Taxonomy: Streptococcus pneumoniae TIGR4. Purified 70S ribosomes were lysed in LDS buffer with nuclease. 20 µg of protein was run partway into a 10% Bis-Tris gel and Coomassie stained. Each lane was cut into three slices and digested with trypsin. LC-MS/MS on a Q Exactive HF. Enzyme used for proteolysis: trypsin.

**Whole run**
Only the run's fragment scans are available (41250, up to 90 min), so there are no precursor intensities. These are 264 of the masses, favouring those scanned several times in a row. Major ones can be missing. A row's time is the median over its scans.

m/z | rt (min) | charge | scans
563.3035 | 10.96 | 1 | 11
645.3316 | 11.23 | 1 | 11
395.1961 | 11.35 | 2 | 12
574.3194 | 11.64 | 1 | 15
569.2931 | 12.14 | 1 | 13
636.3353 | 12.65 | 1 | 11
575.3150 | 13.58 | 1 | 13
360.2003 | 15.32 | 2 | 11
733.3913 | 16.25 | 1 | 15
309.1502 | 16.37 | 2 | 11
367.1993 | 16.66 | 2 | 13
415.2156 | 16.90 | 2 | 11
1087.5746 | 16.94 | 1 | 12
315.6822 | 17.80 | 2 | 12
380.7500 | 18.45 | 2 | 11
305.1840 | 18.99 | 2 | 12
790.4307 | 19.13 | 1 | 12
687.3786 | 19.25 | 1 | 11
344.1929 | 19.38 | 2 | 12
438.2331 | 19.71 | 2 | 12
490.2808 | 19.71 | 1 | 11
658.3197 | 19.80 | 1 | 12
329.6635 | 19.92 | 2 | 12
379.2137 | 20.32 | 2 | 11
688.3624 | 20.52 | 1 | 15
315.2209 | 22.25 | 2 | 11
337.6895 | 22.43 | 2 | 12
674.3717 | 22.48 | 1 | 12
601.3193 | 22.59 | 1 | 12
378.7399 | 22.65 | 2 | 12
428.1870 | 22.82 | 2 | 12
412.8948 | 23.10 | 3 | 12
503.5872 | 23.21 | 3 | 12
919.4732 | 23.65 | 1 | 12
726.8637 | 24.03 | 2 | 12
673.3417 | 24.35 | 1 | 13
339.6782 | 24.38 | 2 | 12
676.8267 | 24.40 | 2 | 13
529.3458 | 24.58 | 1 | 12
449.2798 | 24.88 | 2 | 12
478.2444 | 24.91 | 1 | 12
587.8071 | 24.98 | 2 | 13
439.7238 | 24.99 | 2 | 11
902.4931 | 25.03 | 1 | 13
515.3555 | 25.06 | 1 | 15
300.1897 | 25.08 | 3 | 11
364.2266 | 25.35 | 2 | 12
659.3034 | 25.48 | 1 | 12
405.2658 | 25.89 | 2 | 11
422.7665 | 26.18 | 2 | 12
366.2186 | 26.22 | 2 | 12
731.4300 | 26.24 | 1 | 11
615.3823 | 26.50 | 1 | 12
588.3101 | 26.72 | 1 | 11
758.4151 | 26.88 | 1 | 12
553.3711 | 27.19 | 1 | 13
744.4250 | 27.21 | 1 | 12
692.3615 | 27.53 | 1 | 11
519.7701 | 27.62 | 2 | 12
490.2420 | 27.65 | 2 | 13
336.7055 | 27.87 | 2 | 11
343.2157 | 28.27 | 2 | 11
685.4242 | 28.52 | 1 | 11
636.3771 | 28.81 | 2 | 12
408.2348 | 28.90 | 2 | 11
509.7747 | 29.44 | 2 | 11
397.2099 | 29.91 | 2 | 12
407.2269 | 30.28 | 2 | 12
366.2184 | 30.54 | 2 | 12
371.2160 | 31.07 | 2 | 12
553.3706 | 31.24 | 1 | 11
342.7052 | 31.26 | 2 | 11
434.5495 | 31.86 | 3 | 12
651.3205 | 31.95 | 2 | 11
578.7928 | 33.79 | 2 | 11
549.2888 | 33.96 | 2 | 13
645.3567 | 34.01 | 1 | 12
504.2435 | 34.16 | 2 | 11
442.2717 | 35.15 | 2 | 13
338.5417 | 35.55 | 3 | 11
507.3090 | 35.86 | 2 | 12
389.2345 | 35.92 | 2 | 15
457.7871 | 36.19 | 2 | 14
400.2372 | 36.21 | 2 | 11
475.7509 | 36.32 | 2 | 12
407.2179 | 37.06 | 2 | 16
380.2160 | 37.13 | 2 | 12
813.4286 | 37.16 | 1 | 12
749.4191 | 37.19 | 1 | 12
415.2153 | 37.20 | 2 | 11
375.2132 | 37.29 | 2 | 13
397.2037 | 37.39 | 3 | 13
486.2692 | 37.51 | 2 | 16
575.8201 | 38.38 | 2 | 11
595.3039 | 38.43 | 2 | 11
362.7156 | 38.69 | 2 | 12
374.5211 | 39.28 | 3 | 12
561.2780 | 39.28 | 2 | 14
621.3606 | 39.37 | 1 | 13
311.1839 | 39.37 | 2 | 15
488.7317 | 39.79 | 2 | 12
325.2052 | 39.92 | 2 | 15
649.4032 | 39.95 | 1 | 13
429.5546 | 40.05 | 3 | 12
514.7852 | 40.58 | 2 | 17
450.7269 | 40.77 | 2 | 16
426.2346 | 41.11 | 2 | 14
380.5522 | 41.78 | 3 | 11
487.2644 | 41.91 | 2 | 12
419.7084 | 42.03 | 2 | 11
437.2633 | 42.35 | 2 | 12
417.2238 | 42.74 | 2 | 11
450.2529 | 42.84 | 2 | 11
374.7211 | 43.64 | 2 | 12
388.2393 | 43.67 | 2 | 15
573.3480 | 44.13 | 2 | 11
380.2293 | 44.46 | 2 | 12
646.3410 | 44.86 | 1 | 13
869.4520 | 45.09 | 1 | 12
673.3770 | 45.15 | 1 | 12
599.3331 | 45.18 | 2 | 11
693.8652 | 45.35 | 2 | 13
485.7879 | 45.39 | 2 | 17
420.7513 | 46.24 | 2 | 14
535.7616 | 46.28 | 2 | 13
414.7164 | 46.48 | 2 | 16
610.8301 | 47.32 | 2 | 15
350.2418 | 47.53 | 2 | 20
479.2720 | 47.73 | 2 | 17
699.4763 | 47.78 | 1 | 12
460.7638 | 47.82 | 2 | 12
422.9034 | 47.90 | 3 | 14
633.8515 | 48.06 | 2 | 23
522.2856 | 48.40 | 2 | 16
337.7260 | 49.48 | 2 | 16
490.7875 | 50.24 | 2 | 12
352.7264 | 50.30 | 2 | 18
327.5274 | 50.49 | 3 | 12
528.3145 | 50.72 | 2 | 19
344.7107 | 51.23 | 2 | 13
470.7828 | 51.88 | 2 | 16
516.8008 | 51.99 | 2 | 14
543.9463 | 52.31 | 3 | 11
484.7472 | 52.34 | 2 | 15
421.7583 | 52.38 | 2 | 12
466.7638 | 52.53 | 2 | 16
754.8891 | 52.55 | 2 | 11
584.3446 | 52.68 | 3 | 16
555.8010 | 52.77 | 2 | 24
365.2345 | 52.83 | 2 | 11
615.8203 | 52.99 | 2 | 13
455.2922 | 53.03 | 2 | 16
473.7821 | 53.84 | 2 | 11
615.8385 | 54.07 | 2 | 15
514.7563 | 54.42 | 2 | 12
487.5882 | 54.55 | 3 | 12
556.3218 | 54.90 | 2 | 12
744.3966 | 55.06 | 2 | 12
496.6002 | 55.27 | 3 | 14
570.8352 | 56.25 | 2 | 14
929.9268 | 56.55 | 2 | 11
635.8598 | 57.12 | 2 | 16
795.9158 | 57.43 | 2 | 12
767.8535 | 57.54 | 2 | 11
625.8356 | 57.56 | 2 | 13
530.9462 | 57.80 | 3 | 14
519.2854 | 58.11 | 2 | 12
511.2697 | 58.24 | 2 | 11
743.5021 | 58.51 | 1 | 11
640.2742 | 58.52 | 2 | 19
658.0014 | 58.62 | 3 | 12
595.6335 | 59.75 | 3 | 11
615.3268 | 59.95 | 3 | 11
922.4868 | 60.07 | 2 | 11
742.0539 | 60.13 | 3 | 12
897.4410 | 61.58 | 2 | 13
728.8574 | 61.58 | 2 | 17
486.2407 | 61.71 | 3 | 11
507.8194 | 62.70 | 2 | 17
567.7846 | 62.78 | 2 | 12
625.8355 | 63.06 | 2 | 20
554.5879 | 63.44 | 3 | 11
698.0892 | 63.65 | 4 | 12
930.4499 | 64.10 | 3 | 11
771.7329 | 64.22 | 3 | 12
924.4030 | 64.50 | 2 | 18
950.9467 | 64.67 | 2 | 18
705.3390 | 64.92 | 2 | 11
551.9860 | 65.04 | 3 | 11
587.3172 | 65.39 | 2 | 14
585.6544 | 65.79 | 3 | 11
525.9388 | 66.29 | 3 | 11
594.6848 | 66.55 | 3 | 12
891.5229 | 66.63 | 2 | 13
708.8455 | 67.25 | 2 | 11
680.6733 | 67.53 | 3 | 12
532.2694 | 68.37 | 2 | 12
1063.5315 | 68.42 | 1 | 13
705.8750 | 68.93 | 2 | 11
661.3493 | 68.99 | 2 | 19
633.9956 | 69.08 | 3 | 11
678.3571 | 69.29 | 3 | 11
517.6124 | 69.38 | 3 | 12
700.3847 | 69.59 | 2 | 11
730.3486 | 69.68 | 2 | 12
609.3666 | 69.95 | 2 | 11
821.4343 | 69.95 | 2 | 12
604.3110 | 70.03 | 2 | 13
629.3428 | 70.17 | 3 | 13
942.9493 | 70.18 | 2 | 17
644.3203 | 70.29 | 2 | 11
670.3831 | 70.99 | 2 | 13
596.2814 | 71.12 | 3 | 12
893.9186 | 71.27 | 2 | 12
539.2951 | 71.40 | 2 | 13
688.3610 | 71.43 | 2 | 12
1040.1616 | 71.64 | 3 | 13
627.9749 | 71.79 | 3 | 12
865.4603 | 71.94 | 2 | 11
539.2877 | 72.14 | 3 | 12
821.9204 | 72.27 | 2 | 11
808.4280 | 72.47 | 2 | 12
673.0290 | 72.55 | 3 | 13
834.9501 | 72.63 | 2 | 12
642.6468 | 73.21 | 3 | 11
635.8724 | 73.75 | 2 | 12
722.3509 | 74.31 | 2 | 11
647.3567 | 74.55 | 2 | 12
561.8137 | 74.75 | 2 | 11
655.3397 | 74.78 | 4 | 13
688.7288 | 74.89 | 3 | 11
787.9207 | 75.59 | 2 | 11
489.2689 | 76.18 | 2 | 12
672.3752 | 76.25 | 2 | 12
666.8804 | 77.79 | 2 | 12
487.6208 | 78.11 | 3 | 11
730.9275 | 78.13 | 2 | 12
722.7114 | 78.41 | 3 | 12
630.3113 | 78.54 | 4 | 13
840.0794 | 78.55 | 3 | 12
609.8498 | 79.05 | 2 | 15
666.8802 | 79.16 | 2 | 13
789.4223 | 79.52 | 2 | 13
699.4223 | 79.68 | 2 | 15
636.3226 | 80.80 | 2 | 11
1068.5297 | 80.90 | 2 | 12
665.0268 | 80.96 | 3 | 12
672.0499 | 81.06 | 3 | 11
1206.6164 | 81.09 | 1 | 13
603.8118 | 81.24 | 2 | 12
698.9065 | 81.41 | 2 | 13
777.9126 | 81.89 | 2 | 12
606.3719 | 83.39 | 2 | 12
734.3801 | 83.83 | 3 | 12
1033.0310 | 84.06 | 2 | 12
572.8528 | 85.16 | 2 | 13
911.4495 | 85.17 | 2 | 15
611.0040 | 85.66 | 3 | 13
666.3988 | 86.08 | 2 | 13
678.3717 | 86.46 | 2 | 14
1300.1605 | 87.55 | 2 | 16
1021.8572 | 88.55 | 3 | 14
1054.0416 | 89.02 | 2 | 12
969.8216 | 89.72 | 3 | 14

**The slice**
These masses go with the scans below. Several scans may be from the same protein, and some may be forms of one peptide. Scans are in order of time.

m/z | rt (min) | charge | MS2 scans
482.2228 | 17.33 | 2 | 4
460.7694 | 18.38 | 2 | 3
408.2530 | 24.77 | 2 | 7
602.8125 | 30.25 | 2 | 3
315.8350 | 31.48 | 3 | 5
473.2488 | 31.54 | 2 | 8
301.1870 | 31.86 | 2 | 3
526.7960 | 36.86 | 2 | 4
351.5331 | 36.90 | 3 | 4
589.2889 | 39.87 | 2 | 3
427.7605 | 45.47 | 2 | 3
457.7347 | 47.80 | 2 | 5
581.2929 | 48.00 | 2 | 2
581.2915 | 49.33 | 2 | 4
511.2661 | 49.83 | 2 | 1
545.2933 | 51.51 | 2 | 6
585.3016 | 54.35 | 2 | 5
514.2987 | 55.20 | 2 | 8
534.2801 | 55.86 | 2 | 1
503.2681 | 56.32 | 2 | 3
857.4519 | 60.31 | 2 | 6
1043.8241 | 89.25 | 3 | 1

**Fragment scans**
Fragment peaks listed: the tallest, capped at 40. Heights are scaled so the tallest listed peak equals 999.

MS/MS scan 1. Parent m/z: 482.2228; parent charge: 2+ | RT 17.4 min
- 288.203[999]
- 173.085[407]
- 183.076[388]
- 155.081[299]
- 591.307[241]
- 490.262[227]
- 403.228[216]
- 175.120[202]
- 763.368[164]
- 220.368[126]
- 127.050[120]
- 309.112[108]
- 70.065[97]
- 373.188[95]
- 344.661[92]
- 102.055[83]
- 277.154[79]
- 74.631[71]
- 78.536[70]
Peaks accounted for: 102.055 a1; 175.120 y1; 183.076 b2-H2O; 288.203 y2; 344.661 y6-H2O(2+); 403.228 y3; 490.262 y4; 591.307 y5; 763.368 y7
Suggested sequence: EAGDTSDLR
Estimated probability: 0.99
Source protein: ATP-dependent 6-phosphofructokinase (pfkA, Q97RC6)

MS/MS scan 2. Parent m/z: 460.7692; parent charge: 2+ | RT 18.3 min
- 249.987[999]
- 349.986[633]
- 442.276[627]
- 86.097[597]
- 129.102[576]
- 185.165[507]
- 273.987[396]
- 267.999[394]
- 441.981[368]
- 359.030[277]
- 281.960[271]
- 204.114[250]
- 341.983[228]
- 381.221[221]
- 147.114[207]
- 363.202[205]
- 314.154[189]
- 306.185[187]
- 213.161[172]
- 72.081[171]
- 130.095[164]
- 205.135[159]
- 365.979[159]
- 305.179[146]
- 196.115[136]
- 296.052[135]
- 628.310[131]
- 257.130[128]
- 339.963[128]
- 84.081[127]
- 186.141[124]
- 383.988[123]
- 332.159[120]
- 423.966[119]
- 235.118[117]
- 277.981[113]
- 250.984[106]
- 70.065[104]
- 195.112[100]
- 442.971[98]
Peaks accounted for: 70.065 immonium P; 72.081 immonium V; 84.081 immonium K-NH3; 86.097 immonium L/I; 129.102 y1-H2O; 147.114 y1; 185.165 a2; 213.161 b2; 381.221 y3
Suggested sequence: IVVNNPHK
Estimated probability: 0.90
Source protein: ATP-dependent 6-phosphofructokinase (pfkA, Q97RC6)

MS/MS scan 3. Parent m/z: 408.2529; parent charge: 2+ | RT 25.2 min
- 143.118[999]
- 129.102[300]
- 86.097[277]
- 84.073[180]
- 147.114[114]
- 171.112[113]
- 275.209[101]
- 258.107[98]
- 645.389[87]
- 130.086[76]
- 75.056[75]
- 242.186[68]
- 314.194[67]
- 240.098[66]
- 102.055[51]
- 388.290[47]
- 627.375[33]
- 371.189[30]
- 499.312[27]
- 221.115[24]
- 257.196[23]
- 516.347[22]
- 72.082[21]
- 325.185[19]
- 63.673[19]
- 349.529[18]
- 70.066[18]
Peaks accounted for: 86.097 immonium L/I; 102.055 immonium E; 129.102 y1-H2O; 130.086 y1-NH3; 143.118 a2; 147.114 y1; 171.112 b2; 240.098 internal-EQ-H2O; 242.186 internal-LK; 257.196 y2-H2O; 258.107 internal-EQ; 275.209 y2; 314.194 y5-H2O(2+); 371.189 internal-IEQ; 388.290 y3; 516.347 y4; 627.375 y5-H2O; 645.389 y5
Suggested sequence: GIEQLKK
Estimated probability: 0.99
Source protein: ATP-dependent 6-phosphofructokinase (pfkA, Q97RC6)

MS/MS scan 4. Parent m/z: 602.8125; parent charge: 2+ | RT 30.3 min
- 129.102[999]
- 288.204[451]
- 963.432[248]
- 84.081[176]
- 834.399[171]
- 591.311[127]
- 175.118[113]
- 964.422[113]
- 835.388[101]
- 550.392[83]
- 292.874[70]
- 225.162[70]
Compared with scan 1, the neutral mass is about 241.18 Da heavier. Shared peaks include scan 1's y1, y2 and y5.
Peaks accounted for: 84.081 immonium K-NH3; 175.118 y1; 225.162 b2-NH3; 288.204 y2; 591.311 y5; 834.399 y8; 963.432 y9
Suggested sequence: LKEAGDTSDLR
Estimated probability: 0.98
Source protein: ATP-dependent 6-phosphofructokinase (pfkA, Q97RC6)

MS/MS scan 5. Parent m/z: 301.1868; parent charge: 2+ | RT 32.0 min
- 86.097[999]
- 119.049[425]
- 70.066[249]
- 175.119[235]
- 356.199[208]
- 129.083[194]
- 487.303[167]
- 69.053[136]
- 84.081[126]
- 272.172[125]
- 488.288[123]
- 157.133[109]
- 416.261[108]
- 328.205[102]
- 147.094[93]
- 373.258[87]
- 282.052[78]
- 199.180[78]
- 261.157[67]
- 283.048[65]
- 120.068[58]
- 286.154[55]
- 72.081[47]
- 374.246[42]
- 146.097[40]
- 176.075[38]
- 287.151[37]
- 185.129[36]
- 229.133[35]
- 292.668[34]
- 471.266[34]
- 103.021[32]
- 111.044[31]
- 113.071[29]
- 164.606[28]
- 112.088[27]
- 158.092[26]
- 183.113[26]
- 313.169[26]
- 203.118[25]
Peaks accounted for: none made
Suggested sequence: none found

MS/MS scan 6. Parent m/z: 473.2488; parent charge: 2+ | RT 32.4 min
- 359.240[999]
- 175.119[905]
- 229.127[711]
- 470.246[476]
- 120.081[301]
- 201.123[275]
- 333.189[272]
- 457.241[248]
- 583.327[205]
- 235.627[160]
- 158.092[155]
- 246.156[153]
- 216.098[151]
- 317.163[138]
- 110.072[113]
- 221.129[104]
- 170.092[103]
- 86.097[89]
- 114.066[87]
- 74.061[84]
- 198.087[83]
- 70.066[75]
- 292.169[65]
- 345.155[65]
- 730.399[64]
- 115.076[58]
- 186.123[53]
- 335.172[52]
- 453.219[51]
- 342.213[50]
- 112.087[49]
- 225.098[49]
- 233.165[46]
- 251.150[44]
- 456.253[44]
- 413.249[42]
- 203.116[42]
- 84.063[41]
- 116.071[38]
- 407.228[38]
Peaks accounted for: 74.061 immonium T; 86.097 immonium L/I; 110.072 immonium H; 112.087 immonium R-NH3; 120.081 immonium F; 158.092 y1-NH3; 175.119 y1; 198.087 b3-H2O; 216.098 b3; 225.098 internal-HS; 229.127 y2-NH3; 235.627 y4(2+); 246.156 y2; 251.150 internal-LH; 292.169 y5(2+); 333.189 y3; 345.155 b4-H2O; 453.219 y4-NH3; 470.246 y4; 583.327 y5; 730.399 y6
Suggested sequence: GGTFLHSAR
Estimated probability: 0.99
Source protein: ATP-dependent 6-phosphofructokinase (pfkA, Q97RC6)

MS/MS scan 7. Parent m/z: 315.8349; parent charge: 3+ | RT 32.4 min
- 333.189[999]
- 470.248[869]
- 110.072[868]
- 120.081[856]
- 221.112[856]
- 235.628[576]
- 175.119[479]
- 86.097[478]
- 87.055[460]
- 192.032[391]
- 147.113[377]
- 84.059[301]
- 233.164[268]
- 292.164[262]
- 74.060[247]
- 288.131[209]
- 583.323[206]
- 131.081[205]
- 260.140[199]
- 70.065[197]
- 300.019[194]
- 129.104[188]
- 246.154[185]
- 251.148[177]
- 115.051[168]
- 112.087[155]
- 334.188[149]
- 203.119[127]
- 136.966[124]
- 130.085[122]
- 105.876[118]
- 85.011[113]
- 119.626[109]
The same neutral mass as scan 6, at another charge and at about the same time. The peaks in common include scan 6's y1, y2, y3, y4, y4(2+) and y5.
Peaks accounted for: 74.060 immonium T; 86.097 immonium L/I; 87.055 a2; 110.072 immonium H; 112.087 immonium R-NH3; 115.051 b2; 120.081 immonium F; 175.119 y1; 235.628 y4(2+); 246.154 y2; 333.189 y3; 470.248 y4; 583.323 y5
Suggested sequence: GGTFLHSAR
Estimated probability: 0.99
Source protein: ATP-dependent 6-phosphofructokinase (pfkA, Q97RC6)

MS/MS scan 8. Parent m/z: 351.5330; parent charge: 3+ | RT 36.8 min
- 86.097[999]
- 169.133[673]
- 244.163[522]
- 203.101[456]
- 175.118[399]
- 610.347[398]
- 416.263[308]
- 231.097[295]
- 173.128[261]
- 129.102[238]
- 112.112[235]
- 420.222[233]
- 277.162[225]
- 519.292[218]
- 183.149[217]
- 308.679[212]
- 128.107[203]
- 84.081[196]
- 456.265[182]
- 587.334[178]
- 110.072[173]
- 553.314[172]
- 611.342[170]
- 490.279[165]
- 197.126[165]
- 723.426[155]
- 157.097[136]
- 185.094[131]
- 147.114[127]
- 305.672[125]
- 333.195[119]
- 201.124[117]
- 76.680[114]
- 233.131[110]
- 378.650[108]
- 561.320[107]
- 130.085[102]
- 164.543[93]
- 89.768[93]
Peaks accounted for: 86.097 immonium L/I; 110.072 immonium H; 173.128 a2; 175.118 y1; 201.124 b2; 277.162 y4(2+); 305.672 y5(2+); 416.263 y3; 553.314 y4; 610.347 y5; 723.426 y6
Suggested sequence: VTELGHIQR
Estimated probability: 0.99
Source protein: ATP-dependent 6-phosphofructokinase (pfkA, Q97RC6)

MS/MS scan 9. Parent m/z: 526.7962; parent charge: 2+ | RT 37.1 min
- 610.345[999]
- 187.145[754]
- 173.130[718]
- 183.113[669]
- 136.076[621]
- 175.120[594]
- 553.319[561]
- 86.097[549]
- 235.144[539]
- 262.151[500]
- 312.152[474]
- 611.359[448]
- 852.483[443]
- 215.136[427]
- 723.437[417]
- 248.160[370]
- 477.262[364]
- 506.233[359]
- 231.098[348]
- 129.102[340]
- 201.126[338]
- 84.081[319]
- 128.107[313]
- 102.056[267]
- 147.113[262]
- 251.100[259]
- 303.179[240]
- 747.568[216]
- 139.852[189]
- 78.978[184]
Same neutral mass as scan 8, in a different charge state and at about the same time. Recurring here: scan 8's b2, y1, y4, y5 and y6.
Peaks accounted for: 86.097 immonium L/I; 102.056 immonium E; 173.130 a2; 175.120 y1; 183.113 b2-H2O; 201.126 b2; 231.098 internal-TE; 303.179 y2; 312.152 b3-H2O; 477.262 y8(2+); 553.319 y4; 610.345 y5; 723.437 y6; 852.483 y7
Suggested sequence: VTELGHIQR
Estimated probability: 0.99
Source protein: ATP-dependent 6-phosphofructokinase (pfkA, Q97RC6)

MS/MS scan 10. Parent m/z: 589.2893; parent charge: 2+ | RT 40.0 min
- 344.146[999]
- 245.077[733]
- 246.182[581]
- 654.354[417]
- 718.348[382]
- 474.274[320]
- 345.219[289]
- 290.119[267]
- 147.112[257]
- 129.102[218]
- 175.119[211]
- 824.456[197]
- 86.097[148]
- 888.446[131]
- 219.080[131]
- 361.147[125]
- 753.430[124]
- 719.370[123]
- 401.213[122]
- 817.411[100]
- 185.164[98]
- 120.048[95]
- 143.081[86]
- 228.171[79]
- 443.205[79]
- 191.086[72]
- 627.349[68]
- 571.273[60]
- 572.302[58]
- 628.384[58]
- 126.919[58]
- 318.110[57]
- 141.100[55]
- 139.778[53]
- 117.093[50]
Peaks accounted for: 86.097 immonium L/I; 143.081 b2; 175.119 y1; 290.119 b3; 361.147 b4; 401.213 y3; 654.354 y6-CH4SO; 718.348 y6; 817.411 y7; 824.456 y8-CH4SO; 888.446 y8
Suggested sequence: AAM[Oxidation]AVGM[Oxidation]LPER
Estimated probability: 0.99
Source protein: Ribonuclease J (rnjB, A0A4L1HL03)

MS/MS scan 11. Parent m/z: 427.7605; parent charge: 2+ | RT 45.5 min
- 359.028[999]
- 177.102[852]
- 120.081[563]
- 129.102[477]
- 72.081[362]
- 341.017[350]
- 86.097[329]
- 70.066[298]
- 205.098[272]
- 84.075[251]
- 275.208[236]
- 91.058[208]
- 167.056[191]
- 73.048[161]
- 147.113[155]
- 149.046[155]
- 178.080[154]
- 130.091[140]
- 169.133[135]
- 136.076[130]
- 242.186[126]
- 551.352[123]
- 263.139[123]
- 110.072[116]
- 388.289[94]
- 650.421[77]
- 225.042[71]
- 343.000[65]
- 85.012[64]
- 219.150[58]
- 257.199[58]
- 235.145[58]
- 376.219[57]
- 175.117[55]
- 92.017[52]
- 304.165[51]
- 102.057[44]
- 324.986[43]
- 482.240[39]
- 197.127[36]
Peaks accounted for: 72.081 immonium V; 86.097 immonium L/I; 120.081 immonium F; 129.102 y1-H2O; 136.076 immonium Y; 147.113 y1; 177.102 a2; 205.098 b2; 235.145 internal-VY-CO; 242.186 internal-LK; 257.199 y2-H2O; 263.139 internal-VY; 275.208 y2; 304.165 b3; 388.289 y3; 551.352 y4; 650.421 y5
Suggested sequence: GFVYLKK
Estimated probability: 0.99
Source protein: Ribonuclease J (rnjB, A0A4L1HL03)

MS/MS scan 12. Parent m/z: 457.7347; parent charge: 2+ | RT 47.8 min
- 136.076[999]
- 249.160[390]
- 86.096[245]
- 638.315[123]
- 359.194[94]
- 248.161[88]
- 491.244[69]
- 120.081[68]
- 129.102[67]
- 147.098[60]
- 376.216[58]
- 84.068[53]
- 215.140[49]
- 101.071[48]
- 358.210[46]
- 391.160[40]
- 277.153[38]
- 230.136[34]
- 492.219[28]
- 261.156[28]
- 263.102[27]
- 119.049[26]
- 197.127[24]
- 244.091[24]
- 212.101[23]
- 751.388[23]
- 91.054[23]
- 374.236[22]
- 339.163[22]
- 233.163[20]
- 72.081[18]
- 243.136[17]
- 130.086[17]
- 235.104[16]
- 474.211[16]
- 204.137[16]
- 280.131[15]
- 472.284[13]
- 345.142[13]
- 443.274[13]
Peaks accounted for: 86.096 immonium L/I; 101.071 immonium Q; 120.081 immonium F; 129.102 y1-H2O; 130.086 y1-NH3; 136.076 immonium Y; 233.163 internal-LF-CO; 244.091 internal-DQ; 248.161 y2; 249.160 a2; 261.156 internal-LF; 263.102 internal-FD; 277.153 b2; 345.142 internal-DQT; 358.210 y3-H2O; 359.194 y3-NH3; 376.216 y3; 391.160 internal-FDQ; 474.211 y4-NH3; 491.244 y4; 638.315 y5; 751.388 y6
Suggested sequence: YLFDQTK
Estimated probability: 0.99
Source protein: Ribonuclease J (rnjB, A0A4L1HL03)

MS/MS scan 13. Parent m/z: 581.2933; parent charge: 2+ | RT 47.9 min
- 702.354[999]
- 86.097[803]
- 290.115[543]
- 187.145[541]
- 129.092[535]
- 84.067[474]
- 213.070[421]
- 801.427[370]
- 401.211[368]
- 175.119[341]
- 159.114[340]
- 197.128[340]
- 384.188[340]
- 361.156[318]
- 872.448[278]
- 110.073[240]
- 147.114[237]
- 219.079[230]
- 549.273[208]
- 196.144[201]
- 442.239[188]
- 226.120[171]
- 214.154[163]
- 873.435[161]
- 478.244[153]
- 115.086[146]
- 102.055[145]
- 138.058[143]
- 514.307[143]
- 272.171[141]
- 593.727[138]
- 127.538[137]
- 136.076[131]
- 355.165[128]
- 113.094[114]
Relative to scan 10, the neutral mass is about 15.99 Da lighter. Shared peaks include that scan's b3, b4, y1 and y3. Moved by the same mass: that scan's y6 to 702.354, y7 to 801.427.
Peaks accounted for: 86.097 immonium L/I; 102.055 immonium E; 115.086 a2; 175.119 y1; 219.079 internal-AM[Oxidation]; 226.120 b3-CH4SO; 290.115 b3; 361.156 b4; 384.188 y3-NH3; 401.211 y3; 514.307 y4; 702.354 y6; 801.427 y7
Suggested sequence: AAM[Oxidation]AVGMLPER
Estimated probability: 0.99
Source protein: Ribonuclease J (rnjB, A0A4L1HL03)

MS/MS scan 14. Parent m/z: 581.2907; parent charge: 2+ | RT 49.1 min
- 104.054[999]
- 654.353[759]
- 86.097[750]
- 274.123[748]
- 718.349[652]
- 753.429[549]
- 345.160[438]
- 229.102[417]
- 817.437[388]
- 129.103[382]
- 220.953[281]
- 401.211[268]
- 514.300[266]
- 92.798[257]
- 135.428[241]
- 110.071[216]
Compared with scan 10, this peptide measures about 16.00 Da lighter. The peaks in common include scan 10's y3 and y6. Moved by the same mass: that scan's b3 to 274.123, b4 to 345.160.
Peaks accounted for: 86.097 immonium L/I; 104.054 immonium M; 274.123 b3; 345.160 b4; 401.211 y3; 514.300 y4; 718.349 y6; 753.429 y7-CH4SO; 817.437 y7
Suggested sequence: AAMAVGM[Oxidation]LPER
Estimated probability: 0.99
Source protein: Ribonuclease J (rnjB, A0A4L1HL03)

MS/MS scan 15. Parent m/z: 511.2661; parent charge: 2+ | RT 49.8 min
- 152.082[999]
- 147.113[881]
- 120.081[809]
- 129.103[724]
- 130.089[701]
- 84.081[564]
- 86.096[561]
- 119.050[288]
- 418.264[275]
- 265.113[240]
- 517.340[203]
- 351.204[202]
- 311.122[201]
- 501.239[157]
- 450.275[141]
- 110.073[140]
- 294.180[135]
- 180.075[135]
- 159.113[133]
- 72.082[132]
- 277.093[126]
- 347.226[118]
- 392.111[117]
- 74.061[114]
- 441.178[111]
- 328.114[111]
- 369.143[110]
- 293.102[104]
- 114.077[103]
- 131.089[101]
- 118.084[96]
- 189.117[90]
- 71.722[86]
Peaks accounted for: 72.082 immonium V; 84.081 immonium K-NH3; 86.096 immonium L/I; 129.103 y1-H2O; 130.089 y1-NH3; 147.113 y1; 328.114 b3-CH4SO; 347.226 y3; 392.111 b3; 418.264 y4; 517.340 y5
Suggested sequence: M[Oxidation]EDIVASIK
Estimated probability: 0.99
Source protein: ATP-dependent 6-phosphofructokinase (pfkA, Q97RC6)

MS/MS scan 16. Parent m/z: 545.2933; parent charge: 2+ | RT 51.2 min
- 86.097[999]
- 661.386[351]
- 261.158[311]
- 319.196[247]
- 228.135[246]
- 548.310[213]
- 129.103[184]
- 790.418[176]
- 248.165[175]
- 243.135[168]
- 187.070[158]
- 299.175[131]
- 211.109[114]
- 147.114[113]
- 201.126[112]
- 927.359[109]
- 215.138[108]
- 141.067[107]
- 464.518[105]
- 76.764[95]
Peaks accounted for: 86.097 immonium L/I; 129.103 y1-H2O; 147.114 y1; 187.070 b2; 201.126 internal-LS; 215.138 internal-IE-CO; 228.135 internal-LN; 243.135 internal-IE; 261.158 y2; 548.310 y5; 661.386 y6; 790.418 y7
Suggested sequence: ADIELSSLNK
Estimated probability: 0.99
Source protein: ATP-dependent 6-phosphofructokinase (pfkA, Q97RC6)

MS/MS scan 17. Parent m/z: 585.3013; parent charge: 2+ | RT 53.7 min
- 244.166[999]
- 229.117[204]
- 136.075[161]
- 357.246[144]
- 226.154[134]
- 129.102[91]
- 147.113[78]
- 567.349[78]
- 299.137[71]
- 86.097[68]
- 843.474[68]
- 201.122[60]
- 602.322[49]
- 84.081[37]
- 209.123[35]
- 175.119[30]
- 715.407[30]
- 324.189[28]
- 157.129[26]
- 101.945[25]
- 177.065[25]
Peaks accounted for: 86.097 immonium L/I; 136.075 immonium Y; 175.119 y1; 299.137 a2; 602.322 y5; 715.407 y6; 843.474 y8
Suggested sequence: YYGAIGELQR
Estimated probability: 0.90
Source protein: Polysaccharide pyruvyl transferase domain-containing protein (SP_0355, A0A0H2UNJ0)

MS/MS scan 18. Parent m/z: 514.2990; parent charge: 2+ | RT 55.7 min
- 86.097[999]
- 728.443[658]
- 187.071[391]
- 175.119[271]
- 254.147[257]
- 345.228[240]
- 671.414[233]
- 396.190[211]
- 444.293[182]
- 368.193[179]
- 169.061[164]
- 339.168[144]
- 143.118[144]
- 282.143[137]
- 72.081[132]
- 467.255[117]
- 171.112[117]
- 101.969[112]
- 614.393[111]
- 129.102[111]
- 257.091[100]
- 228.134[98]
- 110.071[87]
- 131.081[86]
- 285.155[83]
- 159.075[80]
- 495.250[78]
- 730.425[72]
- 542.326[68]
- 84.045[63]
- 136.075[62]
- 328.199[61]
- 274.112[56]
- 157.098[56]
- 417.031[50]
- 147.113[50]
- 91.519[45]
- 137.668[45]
Peaks accounted for: 72.081 immonium V; 84.045 immonium E-H2O; 86.097 immonium L/I; 129.102 internal-GV-CO; 143.118 internal-GI-CO; 157.098 internal-GV; 159.075 a2; 169.061 b2-H2O; 171.112 internal-GI; 175.119 y1; 187.071 b2; 228.134 internal-GIG; 282.143 b3-H2O; 285.155 internal-GIGG; 328.199 y3-NH3; 339.168 b4-H2O; 345.228 y3; 396.190 b5-H2O; 444.293 y4; 495.250 b6-H2O; 614.393 y6; 671.414 y7; 728.443 y8
Suggested sequence: EGIGGVAVGIR
Estimated probability: 0.99
Source protein: ATP-dependent 6-phosphofructokinase (pfkA, Q97RC6)

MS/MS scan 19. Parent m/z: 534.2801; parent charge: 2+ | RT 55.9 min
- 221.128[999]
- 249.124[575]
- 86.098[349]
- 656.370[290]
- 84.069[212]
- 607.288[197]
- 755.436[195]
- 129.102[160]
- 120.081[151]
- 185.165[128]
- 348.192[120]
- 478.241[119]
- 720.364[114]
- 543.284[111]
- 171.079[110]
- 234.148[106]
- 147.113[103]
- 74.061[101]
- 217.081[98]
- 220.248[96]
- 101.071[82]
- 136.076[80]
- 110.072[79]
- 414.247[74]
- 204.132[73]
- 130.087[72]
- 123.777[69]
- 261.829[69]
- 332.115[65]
Peaks accounted for: 74.061 a1; 86.098 immonium L/I; 120.081 immonium F; 221.128 a2; 249.124 b2; 348.192 b3; 414.247 y4-CH4SO; 478.241 y4; 607.288 y5; 656.370 y6-CH4SO
Suggested sequence: TFVIEVM[Oxidation]GR
Estimated probability: 0.98
Source protein: ATP-dependent 6-phosphofructokinase (pfkA, Q97RC6)

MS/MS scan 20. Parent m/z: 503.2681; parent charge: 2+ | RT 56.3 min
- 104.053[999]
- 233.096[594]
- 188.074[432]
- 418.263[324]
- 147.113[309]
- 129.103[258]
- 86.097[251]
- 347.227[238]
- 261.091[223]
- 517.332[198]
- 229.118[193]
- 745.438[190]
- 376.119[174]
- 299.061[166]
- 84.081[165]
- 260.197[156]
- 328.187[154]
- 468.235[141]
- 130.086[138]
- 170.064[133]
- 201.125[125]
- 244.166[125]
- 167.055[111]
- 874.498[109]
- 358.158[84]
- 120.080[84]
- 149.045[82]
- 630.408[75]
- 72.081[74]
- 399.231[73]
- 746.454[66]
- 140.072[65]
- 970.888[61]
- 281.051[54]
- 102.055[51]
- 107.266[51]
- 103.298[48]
Compared with scan 15, this peptide measures about 16.00 Da lighter. Recurring here: scan 15's y1, y3, y4 and y5. Shifted by that mass: that scan's b3 to 376.119.
Peaks accounted for: 72.081 immonium V; 84.081 immonium K-NH3; 86.097 immonium L/I; 102.055 immonium E; 104.053 immonium M; 129.103 y1-H2O; 130.086 y1-NH3; 147.113 y1; 201.125 y4-NH3(2+); 229.118 internal-DI; 233.096 a2; 260.197 y2; 261.091 b2; 328.187 internal-DIV; 347.227 y3; 358.158 internal-EDI; 376.119 b3; 418.263 y4; 517.332 y5; 630.408 y6; 745.438 y7; 874.498 y8
Suggested sequence: MEDIVASIK
Estimated probability: 0.99
Source protein: ATP-dependent 6-phosphofructokinase (pfkA, Q97RC6)

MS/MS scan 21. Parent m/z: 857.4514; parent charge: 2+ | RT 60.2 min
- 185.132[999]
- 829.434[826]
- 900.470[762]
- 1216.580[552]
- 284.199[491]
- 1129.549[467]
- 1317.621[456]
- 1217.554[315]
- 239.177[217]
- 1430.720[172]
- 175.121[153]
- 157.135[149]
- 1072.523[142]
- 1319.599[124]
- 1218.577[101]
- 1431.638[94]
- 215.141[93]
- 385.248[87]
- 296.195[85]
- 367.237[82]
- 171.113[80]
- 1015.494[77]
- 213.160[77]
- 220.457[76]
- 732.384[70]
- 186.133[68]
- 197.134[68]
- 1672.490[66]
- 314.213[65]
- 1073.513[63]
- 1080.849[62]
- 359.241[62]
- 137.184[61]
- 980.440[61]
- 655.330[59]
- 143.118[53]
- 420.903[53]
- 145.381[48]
Peaks accounted for: 143.118 internal-AV-CO; 157.135 a2; 171.113 internal-AV; 175.121 y1; 213.160 internal-VL; 215.141 internal-LT; 284.199 b3; 359.241 y3; 385.248 internal-AVLT; 732.384 y7; 829.434 y8; 900.470 y9; 1015.494 y10; 1072.523 y11; 1129.549 y12; 1216.580 y13; 1317.621 y14; 1430.720 y15
Suggested sequence: IAVLTSGGDAPGMNAAIR
Estimated probability: 0.99
Source protein: ATP-dependent 6-phosphofructokinase (pfkA, Q97RC6)

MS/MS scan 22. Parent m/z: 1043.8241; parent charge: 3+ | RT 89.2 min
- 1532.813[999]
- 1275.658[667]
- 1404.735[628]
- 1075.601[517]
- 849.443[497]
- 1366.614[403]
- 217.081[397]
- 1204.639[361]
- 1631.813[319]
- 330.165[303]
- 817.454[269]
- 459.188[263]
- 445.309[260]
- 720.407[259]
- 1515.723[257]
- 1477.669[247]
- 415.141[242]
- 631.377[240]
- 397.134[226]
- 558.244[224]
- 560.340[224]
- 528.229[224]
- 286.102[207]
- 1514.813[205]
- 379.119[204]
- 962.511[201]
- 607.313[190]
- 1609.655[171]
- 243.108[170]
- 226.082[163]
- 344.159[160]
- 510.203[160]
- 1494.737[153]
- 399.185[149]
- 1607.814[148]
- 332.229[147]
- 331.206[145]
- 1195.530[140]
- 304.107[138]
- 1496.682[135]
Peaks accounted for: 217.081 b2; 286.102 b3-H2O; 330.165 internal-SEL; 332.229 y3; 415.141 b4-H2O; 445.309 y4; 528.229 b5-H2O; 560.340 y5; 631.377 y6; 817.454 y7; 1366.614 y12; 1477.669 y13-NH3
Suggested sequence: ESSELINQTVEEYLQGDDFDWADLKGK
Estimated probability: 0.90
Source protein: Ribonuclease J (rnjB, A0A4L1HL03)

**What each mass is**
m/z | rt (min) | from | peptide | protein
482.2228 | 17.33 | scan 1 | EAGDTSDLR | pfkA
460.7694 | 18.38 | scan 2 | IVVNNPHK | pfkA
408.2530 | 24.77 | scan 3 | GIEQLKK | pfkA
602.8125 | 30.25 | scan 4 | LKEAGDTSDLR | pfkA
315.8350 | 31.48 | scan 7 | GGTFLHSAR | pfkA
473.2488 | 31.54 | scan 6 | GGTFLHSAR | pfkA
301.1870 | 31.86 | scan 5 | unlabelled | -
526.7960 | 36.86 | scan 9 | VTELGHIQR | pfkA
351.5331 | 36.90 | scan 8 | VTELGHIQR | pfkA
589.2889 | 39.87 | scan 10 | AAM[Oxidation]AVGM[Oxidation]LPER | rnjB
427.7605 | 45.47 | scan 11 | GFVYLKK | rnjB
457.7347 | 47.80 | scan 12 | YLFDQTK | rnjB
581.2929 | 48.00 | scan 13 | AAM[Oxidation]AVGMLPER | rnjB
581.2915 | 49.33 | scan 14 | AAMAVGM[Oxidation]LPER | rnjB
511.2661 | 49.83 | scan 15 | M[Oxidation]EDIVASIK | pfkA
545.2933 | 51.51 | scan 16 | ADIELSSLNK | pfkA
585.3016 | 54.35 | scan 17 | YYGAIGELQR | Polysaccharide pyruvyl transferase domain-containing protein (A0A0H2UNJ0)
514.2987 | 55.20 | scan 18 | EGIGGVAVGIR | pfkA
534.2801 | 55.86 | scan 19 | TFVIEVM[Oxidation]GR | pfkA
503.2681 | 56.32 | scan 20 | MEDIVASIK | pfkA
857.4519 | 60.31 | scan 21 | IAVLTSGGDAPGMNAAIR | pfkA
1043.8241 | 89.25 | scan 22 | ESSELINQTVEEYLQGDDFDWADLKGK | rnjB

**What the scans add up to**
- Scans 1, 2, 3, 4, 6, 7, 8, 9, 15, 16, 18, 19, 20 and 21: 11 peptides of ATP-dependent 6-phosphofructokinase (pfkA, Q97RC6). These scans cover residues 4-21, 64-72, 85-91, 163-171, 198-206, 234-253, 278-288 and 315-332 of its 335 residues.
- Scans 10, 11, 12, 13, 14 and 22: 4 peptides of Ribonuclease J (rnjB, A0A4L1HL03). These scans cover residues 399-409, 487-493, 500-526 and 534-540 of its 553 residues.